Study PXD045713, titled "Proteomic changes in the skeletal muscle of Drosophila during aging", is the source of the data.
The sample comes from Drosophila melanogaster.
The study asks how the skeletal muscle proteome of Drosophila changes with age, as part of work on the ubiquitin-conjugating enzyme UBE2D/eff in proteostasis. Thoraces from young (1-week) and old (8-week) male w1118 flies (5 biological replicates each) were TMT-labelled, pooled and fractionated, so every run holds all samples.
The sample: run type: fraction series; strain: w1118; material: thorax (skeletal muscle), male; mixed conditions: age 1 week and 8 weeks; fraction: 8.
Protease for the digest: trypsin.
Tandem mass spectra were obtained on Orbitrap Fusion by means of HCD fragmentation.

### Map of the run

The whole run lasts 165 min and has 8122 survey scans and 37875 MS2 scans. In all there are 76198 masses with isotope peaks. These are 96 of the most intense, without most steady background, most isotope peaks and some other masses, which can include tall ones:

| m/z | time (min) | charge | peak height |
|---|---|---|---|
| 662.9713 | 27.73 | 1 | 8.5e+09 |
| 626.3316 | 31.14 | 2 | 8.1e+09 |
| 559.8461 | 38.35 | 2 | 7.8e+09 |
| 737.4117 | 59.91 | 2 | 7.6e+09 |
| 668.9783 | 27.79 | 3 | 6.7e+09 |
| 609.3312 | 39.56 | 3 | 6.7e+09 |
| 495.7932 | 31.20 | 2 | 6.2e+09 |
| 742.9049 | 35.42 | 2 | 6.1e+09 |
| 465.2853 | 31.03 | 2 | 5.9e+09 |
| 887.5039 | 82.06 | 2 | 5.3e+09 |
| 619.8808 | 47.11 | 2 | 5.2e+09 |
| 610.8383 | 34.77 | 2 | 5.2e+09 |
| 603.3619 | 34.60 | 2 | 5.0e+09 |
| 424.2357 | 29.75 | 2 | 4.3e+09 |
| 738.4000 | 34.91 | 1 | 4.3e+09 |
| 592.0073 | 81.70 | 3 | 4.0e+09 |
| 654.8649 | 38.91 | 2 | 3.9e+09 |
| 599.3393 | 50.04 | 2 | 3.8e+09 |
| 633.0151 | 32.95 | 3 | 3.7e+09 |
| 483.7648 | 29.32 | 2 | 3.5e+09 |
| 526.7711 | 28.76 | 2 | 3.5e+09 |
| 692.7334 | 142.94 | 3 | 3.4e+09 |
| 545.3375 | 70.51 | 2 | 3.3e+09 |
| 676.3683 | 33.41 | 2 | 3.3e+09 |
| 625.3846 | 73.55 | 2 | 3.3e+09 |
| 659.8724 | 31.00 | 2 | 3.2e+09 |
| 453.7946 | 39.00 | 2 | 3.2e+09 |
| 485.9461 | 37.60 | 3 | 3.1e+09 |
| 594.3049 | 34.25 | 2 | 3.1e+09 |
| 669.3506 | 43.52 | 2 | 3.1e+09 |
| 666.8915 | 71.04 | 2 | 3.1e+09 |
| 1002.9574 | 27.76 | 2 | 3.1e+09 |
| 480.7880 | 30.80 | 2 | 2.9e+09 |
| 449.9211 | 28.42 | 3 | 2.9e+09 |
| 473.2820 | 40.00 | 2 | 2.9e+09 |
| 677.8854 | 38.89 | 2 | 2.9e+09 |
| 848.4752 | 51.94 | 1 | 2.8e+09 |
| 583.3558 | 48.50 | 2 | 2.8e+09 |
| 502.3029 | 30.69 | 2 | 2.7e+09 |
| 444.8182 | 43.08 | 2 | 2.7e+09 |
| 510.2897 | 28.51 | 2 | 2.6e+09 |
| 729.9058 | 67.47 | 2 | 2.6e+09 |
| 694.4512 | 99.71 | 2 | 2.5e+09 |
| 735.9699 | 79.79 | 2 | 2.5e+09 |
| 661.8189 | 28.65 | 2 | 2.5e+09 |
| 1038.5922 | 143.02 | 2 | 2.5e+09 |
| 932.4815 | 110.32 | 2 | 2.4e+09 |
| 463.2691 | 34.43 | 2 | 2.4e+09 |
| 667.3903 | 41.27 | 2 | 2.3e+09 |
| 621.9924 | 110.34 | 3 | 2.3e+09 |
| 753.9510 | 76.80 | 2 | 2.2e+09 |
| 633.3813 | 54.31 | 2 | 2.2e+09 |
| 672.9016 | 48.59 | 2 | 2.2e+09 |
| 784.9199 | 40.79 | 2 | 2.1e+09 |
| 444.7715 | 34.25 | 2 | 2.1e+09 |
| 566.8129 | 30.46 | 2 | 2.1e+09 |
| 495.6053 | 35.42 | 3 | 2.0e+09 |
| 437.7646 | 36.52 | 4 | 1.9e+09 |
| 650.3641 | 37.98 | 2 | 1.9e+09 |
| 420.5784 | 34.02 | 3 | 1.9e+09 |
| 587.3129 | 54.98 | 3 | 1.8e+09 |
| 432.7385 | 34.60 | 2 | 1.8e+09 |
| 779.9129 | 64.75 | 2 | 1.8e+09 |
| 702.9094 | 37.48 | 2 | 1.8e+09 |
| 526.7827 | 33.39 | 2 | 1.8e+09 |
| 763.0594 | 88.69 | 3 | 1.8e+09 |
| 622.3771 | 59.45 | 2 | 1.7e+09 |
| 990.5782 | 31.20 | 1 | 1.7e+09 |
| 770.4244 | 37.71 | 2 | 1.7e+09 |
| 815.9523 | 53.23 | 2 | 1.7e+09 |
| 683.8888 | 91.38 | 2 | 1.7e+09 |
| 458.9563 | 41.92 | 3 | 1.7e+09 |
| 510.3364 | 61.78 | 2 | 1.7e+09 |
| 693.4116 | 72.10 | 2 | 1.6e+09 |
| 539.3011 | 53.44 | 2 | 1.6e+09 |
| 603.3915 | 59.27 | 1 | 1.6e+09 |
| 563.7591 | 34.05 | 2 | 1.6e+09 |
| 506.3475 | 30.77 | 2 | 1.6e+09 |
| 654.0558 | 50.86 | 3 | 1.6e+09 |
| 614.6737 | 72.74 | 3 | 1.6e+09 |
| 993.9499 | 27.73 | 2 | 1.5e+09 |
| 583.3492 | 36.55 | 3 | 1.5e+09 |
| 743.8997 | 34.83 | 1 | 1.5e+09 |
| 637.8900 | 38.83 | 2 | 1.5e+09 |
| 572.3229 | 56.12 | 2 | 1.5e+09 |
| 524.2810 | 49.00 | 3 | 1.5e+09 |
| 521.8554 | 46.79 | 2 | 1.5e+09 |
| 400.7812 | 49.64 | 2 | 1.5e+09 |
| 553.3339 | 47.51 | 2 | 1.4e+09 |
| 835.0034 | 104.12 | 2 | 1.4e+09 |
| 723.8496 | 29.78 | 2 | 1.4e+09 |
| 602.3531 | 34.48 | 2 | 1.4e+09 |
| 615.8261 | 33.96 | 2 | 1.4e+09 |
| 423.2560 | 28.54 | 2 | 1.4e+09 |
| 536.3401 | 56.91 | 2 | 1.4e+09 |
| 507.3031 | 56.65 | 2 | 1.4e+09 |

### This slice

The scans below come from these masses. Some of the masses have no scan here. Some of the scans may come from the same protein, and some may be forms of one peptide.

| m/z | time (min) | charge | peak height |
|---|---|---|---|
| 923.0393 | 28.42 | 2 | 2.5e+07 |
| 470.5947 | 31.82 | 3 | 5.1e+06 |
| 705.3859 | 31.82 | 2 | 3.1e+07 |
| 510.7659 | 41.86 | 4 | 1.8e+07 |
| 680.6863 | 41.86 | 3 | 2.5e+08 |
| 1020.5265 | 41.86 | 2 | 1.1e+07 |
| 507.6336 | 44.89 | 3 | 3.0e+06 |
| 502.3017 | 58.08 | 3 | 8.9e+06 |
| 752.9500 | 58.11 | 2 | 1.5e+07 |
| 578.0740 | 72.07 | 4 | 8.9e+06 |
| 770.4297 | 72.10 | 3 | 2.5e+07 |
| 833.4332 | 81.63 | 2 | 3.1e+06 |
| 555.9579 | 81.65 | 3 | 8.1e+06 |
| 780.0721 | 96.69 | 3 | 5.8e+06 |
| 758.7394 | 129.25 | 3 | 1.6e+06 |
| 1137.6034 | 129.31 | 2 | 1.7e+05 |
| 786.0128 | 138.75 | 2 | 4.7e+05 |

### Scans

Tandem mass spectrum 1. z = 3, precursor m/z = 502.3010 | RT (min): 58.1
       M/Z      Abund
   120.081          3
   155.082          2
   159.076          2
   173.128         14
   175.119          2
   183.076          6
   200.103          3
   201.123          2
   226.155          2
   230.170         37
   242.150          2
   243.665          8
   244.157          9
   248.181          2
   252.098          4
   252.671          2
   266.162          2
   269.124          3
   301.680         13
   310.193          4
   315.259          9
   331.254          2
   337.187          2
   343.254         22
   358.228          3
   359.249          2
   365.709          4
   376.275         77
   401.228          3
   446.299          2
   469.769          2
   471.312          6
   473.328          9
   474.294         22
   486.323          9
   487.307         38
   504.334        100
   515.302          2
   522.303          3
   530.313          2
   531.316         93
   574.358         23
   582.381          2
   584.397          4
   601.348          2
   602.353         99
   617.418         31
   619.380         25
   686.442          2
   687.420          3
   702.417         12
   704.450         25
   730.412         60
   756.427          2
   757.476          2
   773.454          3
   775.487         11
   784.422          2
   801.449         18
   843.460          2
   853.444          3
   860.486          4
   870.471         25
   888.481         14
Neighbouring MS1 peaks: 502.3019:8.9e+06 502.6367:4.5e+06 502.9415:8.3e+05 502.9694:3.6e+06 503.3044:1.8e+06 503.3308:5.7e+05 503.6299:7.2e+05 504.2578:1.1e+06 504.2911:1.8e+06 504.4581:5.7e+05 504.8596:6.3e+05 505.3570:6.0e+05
Proposed peptide: (+229.16)-IMGAQASLQK(+229.16) (prob. 99%)
From: Dynactin subunit 1 (DCTN1-p150, P13496)
Annotation: 159.076 internal AS, 173.128 internal SL-CO, 200.103 internal AQ, 201.123 internal SL, 230.170 tag ion, 242.150 internal LQ, 244.157 y(2)-NH3++, 252.671 y(2)++, 315.259 a(1), 343.254 b(1), 359.249 y(1)-NH3, 376.275 y(1), 446.299 a(2), 474.294 b(2), 486.323 y(2)-H2O, 487.307 y(2)-NH3, 504.334 y(2), 531.316 b(3), 574.358 a(4), 602.353 b(4), 617.418 y(3), 686.442 y(4)-H2O, 687.420 y(4)-NH3, 702.417 a(5), 704.450 y(4), 730.412 b(5), 757.476 y(5)-H2O, 773.454 a(6), 775.487 y(5), 784.422 b(6)-NH3, 801.449 b(6), 860.486 a(7), 870.471 b(7)-H2O, 888.481 b(7)

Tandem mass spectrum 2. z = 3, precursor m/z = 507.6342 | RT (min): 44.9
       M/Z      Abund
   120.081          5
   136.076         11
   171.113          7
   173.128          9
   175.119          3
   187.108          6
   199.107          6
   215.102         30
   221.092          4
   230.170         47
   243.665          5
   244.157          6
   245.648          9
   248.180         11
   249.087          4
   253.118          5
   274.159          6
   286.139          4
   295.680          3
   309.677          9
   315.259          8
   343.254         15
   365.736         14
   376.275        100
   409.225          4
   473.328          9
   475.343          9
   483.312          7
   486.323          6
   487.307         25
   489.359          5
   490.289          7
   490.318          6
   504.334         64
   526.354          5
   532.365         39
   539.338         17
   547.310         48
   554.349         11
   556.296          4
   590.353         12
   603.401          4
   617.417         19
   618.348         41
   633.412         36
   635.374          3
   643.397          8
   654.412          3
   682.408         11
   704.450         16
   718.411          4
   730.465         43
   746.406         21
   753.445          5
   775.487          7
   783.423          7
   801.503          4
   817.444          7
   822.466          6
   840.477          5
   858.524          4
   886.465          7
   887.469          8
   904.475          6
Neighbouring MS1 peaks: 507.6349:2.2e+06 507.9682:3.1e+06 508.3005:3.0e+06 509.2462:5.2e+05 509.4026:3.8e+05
Against scan 1, the neutral mass is about 16.00 Da heavier. Shared peaks include scan 1's b(1), y(1), y(2), y(3), y(4) and y(5). Shifted by that mass: scan 1's b(2) to 490.289, b(3) to 547.310, b(4) to 618.348, b(5) to 746.406, b(6) to 817.444.
Proposed peptide: (+229.16)-IM(+15.99)GAQASLQK(+229.16) (prob. 99%)
From: Dynactin subunit 1 (DCTN1-p150, P13496)
Annotation: 230.170 tag ion, 244.157 y(2)-NH3++, 315.259 a(1), 343.254 b(1), 376.275 y(1), 483.312 b(3)-CH4SO, 486.323 y(2)-H2O, 487.307 y(2)-NH3, 490.289 b(2), 504.334 y(2), 547.310 b(3), 554.349 b(4)-CH4SO, 590.353 a(4), 617.417 y(3), 618.348 b(4), 682.408 b(5)-CH4SO, 704.450 y(4), 718.411 a(5), 746.406 b(5), 753.445 b(6)-CH4SO, 775.487 y(5), 817.444 b(6), 840.477 b(7)-CH4SO, 886.465 b(7)-H2O, 887.469 b(7)-H2O 13C, 904.475 b(7)

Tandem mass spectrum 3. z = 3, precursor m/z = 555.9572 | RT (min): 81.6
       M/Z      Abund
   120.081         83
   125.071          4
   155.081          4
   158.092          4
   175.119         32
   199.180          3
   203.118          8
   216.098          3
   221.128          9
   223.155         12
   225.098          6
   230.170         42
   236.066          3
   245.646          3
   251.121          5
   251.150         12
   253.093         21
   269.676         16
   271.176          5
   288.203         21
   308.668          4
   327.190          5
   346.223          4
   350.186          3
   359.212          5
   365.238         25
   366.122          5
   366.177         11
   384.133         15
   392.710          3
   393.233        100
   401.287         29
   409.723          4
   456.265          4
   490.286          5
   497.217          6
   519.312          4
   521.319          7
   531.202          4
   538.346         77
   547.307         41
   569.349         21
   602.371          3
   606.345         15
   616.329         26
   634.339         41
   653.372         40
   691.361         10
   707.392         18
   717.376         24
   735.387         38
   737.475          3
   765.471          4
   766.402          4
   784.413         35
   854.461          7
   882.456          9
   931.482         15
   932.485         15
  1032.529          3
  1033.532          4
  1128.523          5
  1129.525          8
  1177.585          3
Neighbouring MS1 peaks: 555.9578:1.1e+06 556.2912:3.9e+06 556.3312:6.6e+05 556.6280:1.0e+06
Proposed peptide: (+229.16)-YPGSTFMDHILR (prob. 99%)
From: ATP-citrate synthase (Q6AWP8)
Annotation: 120.081 immonium F, 155.081 internal PG, 158.092 y(1)-NH3, 175.119 y(1), 223.155 internal HI-CO, 225.098 internal DH-CO, 230.170 tag ion, 251.150 internal HI, 253.093 internal DH, 269.676 y(4)++, 271.176 y(2)-NH3, 288.203 y(2), 327.190 y(5)++, 365.238 a(1), 366.177 internal DHI, 384.133 internal MDH, 392.710 y(6)++, 393.233 b(1), 401.287 y(3), 490.286 b(2), 497.217 internal MDHI, 519.312 a(3), 521.319 y(4)-NH3, 531.202 internal FMDH, 538.346 y(4), 547.307 b(3), 606.345 a(4), 616.329 b(4)-H2O, 634.339 b(4), 653.372 y(5), 707.392 a(5), 717.376 b(5)-H2O, 735.387 b(5), 766.402 y(6)-H2O, 784.413 y(6), 854.461 a(6), 882.456 b(6), 931.482 y(7), 932.485 y(7) 13C, 1032.529 y(8), 1033.532 y(8) 13C, 1128.523 b(8)

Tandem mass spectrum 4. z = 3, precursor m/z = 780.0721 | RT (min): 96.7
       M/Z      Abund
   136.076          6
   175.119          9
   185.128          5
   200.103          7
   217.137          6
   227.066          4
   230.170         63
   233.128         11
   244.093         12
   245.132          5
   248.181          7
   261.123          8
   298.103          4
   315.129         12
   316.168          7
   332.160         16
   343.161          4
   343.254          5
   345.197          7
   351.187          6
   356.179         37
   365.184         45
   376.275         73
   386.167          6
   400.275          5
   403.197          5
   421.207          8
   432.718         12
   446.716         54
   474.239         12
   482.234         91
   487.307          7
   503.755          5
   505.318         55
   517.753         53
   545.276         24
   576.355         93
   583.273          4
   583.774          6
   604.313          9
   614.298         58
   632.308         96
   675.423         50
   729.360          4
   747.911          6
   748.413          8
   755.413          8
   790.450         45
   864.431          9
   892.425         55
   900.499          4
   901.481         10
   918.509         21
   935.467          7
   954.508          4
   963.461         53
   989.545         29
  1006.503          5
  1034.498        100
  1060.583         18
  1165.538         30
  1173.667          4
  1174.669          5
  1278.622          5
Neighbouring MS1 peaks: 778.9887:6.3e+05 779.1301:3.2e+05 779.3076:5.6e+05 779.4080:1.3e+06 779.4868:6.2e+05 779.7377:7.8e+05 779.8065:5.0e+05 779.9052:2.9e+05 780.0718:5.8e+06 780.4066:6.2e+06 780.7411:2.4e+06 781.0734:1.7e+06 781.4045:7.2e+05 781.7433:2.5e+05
Proposed peptide: (+229.16)-DEASPYAAMLAAQDVAEK(+229.16) (prob. 99%)
From: Small ribosomal subunit protein uS11A (RpS14a, C0HKA0)
Annotation: 136.076 immonium Y, 185.128 internal LA, 200.103 internal AQ, 217.137 internal ML-CO, 230.170 tag ion, 233.128 internal PY-CO, 244.093 internal QD, 245.132 internal ML, 261.123 internal PY, 315.129 internal AQD, 316.168 internal AML, 332.160 internal PYA, 343.161 internal QDV, 345.197 b(1), 376.275 y(1), 386.167 internal AAQD, 403.197 internal PYAA, 474.239 b(2), 487.307 y(2)-H2O, 505.318 y(2), 545.276 b(3), 576.355 y(3), 604.313 a(4), 614.298 b(4)-H2O, 632.308 b(4), 675.423 y(4), 729.360 b(5), 790.450 y(5), 864.431 a(6), 892.425 b(6), 900.499 y(6)-H2O, 901.481 y(6)-NH3, 918.509 y(6), 935.467 a(7), 963.461 b(7), 989.545 y(7), 1006.503 a(8), 1034.498 b(8), 1060.583 y(8), 1165.538 b(9), 1173.667 y(9), 1174.669 y(9) 13C, 1278.622 b(10)

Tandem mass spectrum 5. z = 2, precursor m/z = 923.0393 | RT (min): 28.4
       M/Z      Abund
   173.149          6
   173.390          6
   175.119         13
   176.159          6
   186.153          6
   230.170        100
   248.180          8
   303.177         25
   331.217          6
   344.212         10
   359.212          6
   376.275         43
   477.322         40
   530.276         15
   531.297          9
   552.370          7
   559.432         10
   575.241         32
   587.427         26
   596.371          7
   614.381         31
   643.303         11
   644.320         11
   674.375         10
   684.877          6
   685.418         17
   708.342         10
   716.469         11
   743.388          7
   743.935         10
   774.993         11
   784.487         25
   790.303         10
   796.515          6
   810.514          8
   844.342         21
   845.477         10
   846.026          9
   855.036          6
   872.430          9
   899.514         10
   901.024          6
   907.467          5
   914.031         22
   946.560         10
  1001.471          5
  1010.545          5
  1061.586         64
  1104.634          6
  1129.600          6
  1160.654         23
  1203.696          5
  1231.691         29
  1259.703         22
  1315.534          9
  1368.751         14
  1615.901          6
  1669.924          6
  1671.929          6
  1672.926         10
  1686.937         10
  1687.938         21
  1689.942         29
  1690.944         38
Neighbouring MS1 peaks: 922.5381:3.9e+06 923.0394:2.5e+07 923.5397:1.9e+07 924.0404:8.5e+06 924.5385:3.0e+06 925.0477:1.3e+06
Proposed peptide: (+229.16)-EK(+229.16)TEDVAHTK(+229.16) (prob. 99%)
From: Isocitrate dehydrogenase (NAD(+)) 3 non-catalytic subunit gamma, isoform A (Idh3g, Q8MT18)
Annotation: 230.170 tag ion, 331.217 a(1), 359.212 b(1), 376.275 y(1), 477.322 y(2), 531.297 b(5)++, 596.371 y(3)-H2O, 614.381 y(3), 684.877 b(8)++, 685.418 y(4), 716.469 b(2), 743.935 y(9)++, 784.487 y(5), 899.514 y(6), 914.031 prec-H2O++, 946.560 b(4), 1010.545 y(7)-H2O, 1061.586 b(5), 1129.600 y(8), 1160.654 b(6), 1203.696 a(7), 1231.691 b(7), 1368.751 b(8)

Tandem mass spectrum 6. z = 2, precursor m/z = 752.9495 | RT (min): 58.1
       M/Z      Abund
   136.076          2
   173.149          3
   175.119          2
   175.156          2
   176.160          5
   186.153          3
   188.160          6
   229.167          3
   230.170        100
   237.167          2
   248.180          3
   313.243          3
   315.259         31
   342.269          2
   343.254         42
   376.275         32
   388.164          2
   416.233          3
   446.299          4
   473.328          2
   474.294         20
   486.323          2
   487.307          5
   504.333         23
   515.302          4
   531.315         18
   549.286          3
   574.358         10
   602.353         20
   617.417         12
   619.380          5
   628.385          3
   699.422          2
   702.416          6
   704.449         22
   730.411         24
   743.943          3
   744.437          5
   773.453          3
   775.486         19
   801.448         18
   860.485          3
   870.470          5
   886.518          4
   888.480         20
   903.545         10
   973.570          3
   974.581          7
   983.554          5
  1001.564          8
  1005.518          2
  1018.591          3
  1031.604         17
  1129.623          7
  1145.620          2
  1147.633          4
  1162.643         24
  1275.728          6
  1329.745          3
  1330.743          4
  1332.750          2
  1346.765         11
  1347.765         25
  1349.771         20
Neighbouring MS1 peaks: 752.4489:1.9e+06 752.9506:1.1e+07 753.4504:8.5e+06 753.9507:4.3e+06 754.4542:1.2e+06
Same neutral mass as scan 1, in a different charge state and at about the same time. The peaks in common include that scan's b(5), b(6), b(7), y(1), y(2), y(3), y(4) and y(5).
Proposed peptide: (+229.16)-IMGAQASLQK(+229.16) (prob. 99%)
From: Dynactin subunit 1 (DCTN1-p150, P13496)
Annotation: 230.170 tag ion, 315.259 a(1), 343.254 b(1), 376.275 y(1), 388.164 internal MGAQ, 446.299 a(2), 474.294 b(2), 486.323 y(2)-H2O, 487.307 y(2)-NH3, 504.333 y(2), 531.315 b(3), 574.358 a(4), 602.353 b(4), 617.417 y(3), 702.416 a(5), 704.449 y(4), 730.411 b(5), 743.943 prec-H2O++, 744.437 prec-NH3++, 773.453 a(6), 775.486 y(5), 801.448 b(6), 860.485 a(7), 870.470 b(7)-H2O, 886.518 y(6)-NH3, 888.480 b(7), 903.545 y(6), 973.570 a(8), 974.581 y(7), 983.554 b(8)-H2O, 1001.564 b(8), 1031.604 y(8), 1129.623 b(9), 1145.620 y(9)-NH3, 1162.643 y(9)

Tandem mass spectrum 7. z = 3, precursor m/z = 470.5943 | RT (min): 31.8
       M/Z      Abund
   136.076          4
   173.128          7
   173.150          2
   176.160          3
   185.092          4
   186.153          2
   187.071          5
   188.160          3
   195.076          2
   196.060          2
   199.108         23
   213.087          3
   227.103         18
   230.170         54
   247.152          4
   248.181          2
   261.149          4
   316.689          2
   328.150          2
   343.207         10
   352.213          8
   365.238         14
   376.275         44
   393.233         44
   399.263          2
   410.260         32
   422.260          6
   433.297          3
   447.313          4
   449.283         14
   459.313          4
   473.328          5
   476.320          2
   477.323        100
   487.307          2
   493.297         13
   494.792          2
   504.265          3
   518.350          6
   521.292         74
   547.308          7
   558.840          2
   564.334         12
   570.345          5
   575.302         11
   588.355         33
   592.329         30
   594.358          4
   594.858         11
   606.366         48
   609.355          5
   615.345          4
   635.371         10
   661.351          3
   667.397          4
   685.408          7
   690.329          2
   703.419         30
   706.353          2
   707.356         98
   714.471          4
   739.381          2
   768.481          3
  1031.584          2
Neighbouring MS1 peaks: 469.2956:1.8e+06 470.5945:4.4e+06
Proposed peptide: (+229.16)-YQADPETK(+229.16) (prob. 99%)
From: ATP-citrate synthase (Q6AWP8)
Annotation: 136.076 immonium Y, 185.092 internal DP-CO, 187.071 internal AD, 199.108 internal PE-CO, 213.087 internal DP, 227.103 internal PE, 230.170 tag ion, 328.150 internal PET, 343.207 y(4)-H2O++, 352.213 y(4)++, 365.238 a(1), 376.275 y(1), 393.233 b(1), 459.313 y(2)-H2O, 477.323 y(2), 493.297 a(2), 504.265 b(2)-NH3, 521.292 b(2), 564.334 a(3), 575.302 b(3)-NH3, 588.355 y(3)-H2O, 592.329 b(3), 606.366 y(3), 685.408 y(4)-H2O, 690.329 b(4)-NH3, 703.419 y(4), 707.356 b(4)

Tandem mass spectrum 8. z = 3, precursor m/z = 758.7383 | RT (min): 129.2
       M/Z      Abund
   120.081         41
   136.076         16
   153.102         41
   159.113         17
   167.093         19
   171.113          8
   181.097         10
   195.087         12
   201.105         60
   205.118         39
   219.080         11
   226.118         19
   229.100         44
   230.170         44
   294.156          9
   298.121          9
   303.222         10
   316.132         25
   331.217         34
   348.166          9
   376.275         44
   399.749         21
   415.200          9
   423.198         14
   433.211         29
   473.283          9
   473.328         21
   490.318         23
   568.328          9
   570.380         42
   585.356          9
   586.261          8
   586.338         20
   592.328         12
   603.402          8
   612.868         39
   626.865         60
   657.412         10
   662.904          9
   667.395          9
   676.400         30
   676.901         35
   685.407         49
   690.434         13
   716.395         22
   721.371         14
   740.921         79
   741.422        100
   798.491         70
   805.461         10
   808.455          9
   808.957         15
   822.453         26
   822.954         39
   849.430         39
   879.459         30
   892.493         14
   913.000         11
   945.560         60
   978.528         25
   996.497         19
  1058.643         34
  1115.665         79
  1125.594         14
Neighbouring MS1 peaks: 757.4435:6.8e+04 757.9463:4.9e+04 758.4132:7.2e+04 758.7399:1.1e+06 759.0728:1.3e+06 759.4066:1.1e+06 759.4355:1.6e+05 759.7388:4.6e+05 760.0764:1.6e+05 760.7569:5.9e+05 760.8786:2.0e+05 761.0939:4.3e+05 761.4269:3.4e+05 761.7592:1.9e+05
Proposed peptide: (+229.16)-TPASVLFIGHVEYPTPMSV (prob. 99%)
From: GH10112p (nec, Q7JWX3)
Annotation: 120.081 immonium F, 136.076 immonium Y, 167.093 internal GH-CO, 171.113 internal IG, 195.087 internal GH, 201.105 internal PM-CO, 205.118 y(2), 219.080 internal MS, 229.100 internal PM, 230.170 tag ion, 294.156 internal GHV, 298.121 internal PMS-H2O, 303.222 a(1), 316.132 internal PMS, 331.217 b(1), 415.200 y(4)-H2O, 423.198 internal GHVE, 433.211 y(4), 568.328 b(4)-H2O, 586.338 b(4), 626.865 b(10)++, 657.412 a(5), 667.395 b(5)-H2O, 676.400 b(11)++, 676.901 b(11)++ 13C, 685.407 b(5), 740.921 b(12)++, 741.422 b(12)++ 13C, 798.491 b(6), 822.453 b(13)++, 822.954 b(13)++ 13C, 945.560 b(7), 1058.643 b(8), 1115.665 b(9)

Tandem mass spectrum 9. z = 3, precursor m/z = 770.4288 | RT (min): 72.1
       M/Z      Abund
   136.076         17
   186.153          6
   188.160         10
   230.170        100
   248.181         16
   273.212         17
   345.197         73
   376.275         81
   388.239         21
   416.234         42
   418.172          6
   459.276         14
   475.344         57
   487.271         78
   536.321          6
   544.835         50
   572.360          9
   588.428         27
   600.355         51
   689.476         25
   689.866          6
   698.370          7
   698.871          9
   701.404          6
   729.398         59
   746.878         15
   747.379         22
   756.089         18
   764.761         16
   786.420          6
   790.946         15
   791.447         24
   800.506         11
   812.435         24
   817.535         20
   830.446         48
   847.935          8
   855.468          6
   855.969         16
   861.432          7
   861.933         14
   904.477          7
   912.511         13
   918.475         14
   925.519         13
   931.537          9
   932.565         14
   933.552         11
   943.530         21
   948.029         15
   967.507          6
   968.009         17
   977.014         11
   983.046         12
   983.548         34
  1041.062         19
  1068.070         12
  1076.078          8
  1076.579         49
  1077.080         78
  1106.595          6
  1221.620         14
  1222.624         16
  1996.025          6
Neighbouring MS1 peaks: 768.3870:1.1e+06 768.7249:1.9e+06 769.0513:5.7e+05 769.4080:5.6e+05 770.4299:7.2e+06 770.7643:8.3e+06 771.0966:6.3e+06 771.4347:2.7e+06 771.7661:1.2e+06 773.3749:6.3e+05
Proposed peptide: (+229.16)-DAAIETIYDRDQTIVK(+229.16) (prob. 99%)
From: Dynactin subunit 1 (DCTN1-p150, P13496)
Annotation: 136.076 immonium Y, 230.170 tag ion, 345.197 b(1), 376.275 y(1), 388.239 a(2), 416.234 b(2), 459.276 a(3), 475.344 y(2), 487.271 b(3), 536.321 y(7)-NH3++, 544.835 y(7)++, 572.360 a(4), 588.428 y(3), 600.355 b(4), 689.476 y(4), 701.404 a(5), 729.398 b(5), 746.878 b(11)++, 747.379 b(11)++ 13C, 764.761 prec-NH3+++, 790.946 y(11)++, 791.447 y(11)++ 13C, 800.506 y(5)-NH3, 812.435 b(6)-H2O, 817.535 y(5), 830.446 b(6), 855.468 y(12)++, 861.432 b(13)++, 861.933 b(13)++ 13C, 925.519 b(7)-H2O, 932.565 y(6), 943.530 b(7), 967.507 b(15)++, 983.046 y(15)++, 1106.595 b(8), 1221.620 b(9), 1222.624 b(9) 13C

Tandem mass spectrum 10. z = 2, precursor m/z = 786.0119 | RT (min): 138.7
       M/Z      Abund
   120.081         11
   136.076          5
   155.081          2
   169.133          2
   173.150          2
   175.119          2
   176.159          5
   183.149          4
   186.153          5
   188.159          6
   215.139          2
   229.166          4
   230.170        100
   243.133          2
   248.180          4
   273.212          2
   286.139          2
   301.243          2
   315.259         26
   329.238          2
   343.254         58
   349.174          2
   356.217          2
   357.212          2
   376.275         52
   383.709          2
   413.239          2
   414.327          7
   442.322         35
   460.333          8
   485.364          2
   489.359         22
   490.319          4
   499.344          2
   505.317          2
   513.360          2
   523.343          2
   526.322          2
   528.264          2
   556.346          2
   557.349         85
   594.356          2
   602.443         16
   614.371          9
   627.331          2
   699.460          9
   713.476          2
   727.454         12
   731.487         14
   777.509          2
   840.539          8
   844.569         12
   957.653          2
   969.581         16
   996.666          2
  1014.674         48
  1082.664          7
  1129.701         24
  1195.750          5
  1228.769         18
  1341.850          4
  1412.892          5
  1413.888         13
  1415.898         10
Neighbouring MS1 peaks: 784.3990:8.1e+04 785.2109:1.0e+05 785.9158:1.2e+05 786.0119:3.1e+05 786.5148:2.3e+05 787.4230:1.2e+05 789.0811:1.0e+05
Proposed peptide: (+229.16)-IVDGIIELLK(+229.16) (prob. 99%)
From: Dynactin subunit 1 (DCTN1-p150, P13496)
Annotation: 215.139 internal IE-CO, 230.170 tag ion, 243.133 internal IE, 286.139 internal DGI, 315.259 a(1), 343.254 b(1), 356.217 internal IIE, 376.275 y(1), 413.239 internal GIIE, 414.327 a(2), 442.322 b(2), 489.359 y(2), 556.346 y(8)-H2O++, 557.349 b(3), 602.443 y(3), 614.371 b(4), 699.460 a(5), 713.476 y(4)-H2O, 727.454 b(5), 731.487 y(4), 840.539 b(6), 844.569 y(5), 957.653 y(6), 969.581 b(7), 996.666 y(7)-H2O, 1014.674 y(7), 1082.664 b(8), 1129.701 y(8), 1195.750 b(9), 1228.769 y(9)

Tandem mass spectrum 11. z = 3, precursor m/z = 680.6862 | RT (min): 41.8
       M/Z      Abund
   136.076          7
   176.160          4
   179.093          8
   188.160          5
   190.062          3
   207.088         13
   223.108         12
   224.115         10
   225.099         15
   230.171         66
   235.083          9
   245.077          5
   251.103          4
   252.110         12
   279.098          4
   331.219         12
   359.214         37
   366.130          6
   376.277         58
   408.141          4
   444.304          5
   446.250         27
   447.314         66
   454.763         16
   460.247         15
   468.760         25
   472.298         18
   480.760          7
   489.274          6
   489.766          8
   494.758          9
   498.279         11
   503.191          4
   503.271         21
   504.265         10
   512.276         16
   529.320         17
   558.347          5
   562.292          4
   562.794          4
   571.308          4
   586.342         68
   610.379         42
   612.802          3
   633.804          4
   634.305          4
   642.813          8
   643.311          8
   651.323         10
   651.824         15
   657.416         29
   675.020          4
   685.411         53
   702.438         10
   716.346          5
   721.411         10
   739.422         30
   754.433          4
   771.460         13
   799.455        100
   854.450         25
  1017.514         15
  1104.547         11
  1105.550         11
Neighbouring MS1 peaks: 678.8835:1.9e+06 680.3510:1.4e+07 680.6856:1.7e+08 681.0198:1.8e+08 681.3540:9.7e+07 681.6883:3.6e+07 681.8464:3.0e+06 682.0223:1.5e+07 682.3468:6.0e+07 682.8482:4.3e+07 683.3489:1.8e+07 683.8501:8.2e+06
Proposed peptide: (+229.16)-ELGGVNHSYDEYAK(+229.16) (prob. 99%)
From: GH10112p (nec, Q7JWX3)
Annotation: 136.076 immonium Y, 207.088 internal HS-H2O, 223.108 internal SY-CO, 224.115 internal NH-CO, 225.099 internal HS, 230.171 tag ion, 245.077 internal DE, 251.103 internal SY, 252.110 internal NH, 279.098 internal YD, 331.219 a(1), 359.214 b(1), 366.130 internal SYD, 376.277 y(1), 408.141 internal YDE, 444.304 a(2), 447.314 y(2), 460.247 b(7)-NH3++, 468.760 b(7)++, 472.298 b(2), 503.191 internal HSYD, 503.271 b(8)-H2O++, 512.276 b(8)++, 529.320 b(3), 558.347 a(4), 586.342 b(4), 610.379 y(3), 642.813 b(10)-NH3++, 643.311 b(10)-NH3++ 13C, 651.323 b(10)++, 651.824 b(10)++ 13C, 657.416 a(5), 675.020 prec-NH3+++, 685.411 b(5), 721.411 y(4)-H2O, 739.422 y(4), 771.460 a(6), 799.455 b(6), 854.450 y(5), 1017.514 y(6), 1104.547 y(7), 1105.550 y(7) 13C

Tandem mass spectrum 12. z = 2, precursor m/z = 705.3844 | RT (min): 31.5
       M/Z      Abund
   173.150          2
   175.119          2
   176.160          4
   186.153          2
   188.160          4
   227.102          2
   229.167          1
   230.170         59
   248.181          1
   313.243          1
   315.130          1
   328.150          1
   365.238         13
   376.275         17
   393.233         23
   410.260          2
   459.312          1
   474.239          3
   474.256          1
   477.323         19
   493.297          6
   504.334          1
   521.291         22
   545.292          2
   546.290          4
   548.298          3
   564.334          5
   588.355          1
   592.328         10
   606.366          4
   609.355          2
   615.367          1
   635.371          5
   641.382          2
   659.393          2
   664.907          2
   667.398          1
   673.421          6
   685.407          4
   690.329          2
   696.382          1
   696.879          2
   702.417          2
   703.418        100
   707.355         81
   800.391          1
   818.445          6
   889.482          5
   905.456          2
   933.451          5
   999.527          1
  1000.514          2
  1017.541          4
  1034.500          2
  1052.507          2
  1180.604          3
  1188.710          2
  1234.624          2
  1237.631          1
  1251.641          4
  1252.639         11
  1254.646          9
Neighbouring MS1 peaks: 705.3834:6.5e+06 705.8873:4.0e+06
The same neutral mass as scan 7, at another charge and at about the same time. Shared peaks include scan 7's b(1), b(2), b(3), b(4), y(1), y(2), y(3) and y(4).
Proposed peptide: (+229.16)-YQADPETK(+229.16) (prob. 99%)
From: ATP-citrate synthase (Q6AWP8)
Annotation: 227.102 internal PE, 230.170 tag ion, 315.130 internal QAD, 328.150 internal PET, 365.238 a(1), 376.275 y(1), 393.233 b(1), 459.312 y(2)-H2O, 477.323 y(2), 493.297 a(2), 521.291 b(2), 564.334 a(3), 588.355 y(3)-H2O, 592.328 b(3), 606.366 y(3), 685.407 y(4)-H2O, 690.329 b(4)-NH3, 696.382 prec-H2O++, 696.879 prec-NH3++, 703.418 y(4), 707.355 b(4), 818.445 y(5), 889.482 y(6), 905.456 a(6), 933.451 b(6), 999.527 y(7)-H2O, 1000.514 y(7)-NH3, 1017.541 y(7), 1034.500 b(7)

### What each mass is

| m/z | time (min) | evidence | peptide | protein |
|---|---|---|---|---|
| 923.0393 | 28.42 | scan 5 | (+229.16)-EK(+229.16)TEDVAHTK(+229.16) | Idh3g |
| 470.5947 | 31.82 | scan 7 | (+229.16)-YQADPETK(+229.16) | ATP-citrate synthase (Q6AWP8) |
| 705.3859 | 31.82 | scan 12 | (+229.16)-YQADPETK(+229.16) | ATP-citrate synthase (Q6AWP8) |
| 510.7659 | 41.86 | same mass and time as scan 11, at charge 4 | (+229.16)-ELGGVNHSYDEYAK(+229.16) | nec |
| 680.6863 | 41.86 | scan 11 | (+229.16)-ELGGVNHSYDEYAK(+229.16) | nec |
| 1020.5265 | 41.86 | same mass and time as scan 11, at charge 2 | (+229.16)-ELGGVNHSYDEYAK(+229.16) | nec |
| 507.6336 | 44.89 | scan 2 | (+229.16)-IM(+15.99)GAQASLQK(+229.16) | DCTN1-p150 |
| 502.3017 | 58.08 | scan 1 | (+229.16)-IMGAQASLQK(+229.16) | DCTN1-p150 |
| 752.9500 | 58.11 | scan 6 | (+229.16)-IMGAQASLQK(+229.16) | DCTN1-p150 |
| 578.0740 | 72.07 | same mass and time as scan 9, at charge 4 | (+229.16)-DAAIETIYDRDQTIVK(+229.16) | DCTN1-p150 |
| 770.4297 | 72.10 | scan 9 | (+229.16)-DAAIETIYDRDQTIVK(+229.16) | DCTN1-p150 |
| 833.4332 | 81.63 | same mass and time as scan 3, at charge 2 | (+229.16)-YPGSTFMDHILR | ATP-citrate synthase (Q6AWP8) |
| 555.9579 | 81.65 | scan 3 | (+229.16)-YPGSTFMDHILR | ATP-citrate synthase (Q6AWP8) |
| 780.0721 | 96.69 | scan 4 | (+229.16)-DEASPYAAMLAAQDVAEK(+229.16) | RpS14a |
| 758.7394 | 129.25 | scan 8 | (+229.16)-TPASVLFIGHVEYPTPMSV | nec |
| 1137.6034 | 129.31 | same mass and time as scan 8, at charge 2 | (+229.16)-TPASVLFIGHVEYPTPMSV | nec |
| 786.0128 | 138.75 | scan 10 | (+229.16)-IVDGIIELLK(+229.16) | DCTN1-p150 |

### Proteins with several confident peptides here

- Scans 1, 2, 6, 9 and 10: 3 peptides of Dynactin subunit 1 (DCTN1-p150, P13496). These scans cover residues 277-286, 527-542 and 726-735 of its 1265 residues.
- Scans 3, 7 and 12: 2 peptides of ATP-citrate synthase (Q6AWP8). These scans cover residues 704-723 of its 1112 residues.
- Scans 8 and 11: 2 peptides of GH10112p (nec, Q7JWX3). These scans cover residues 196-209 and 458-476 of its 476 residues.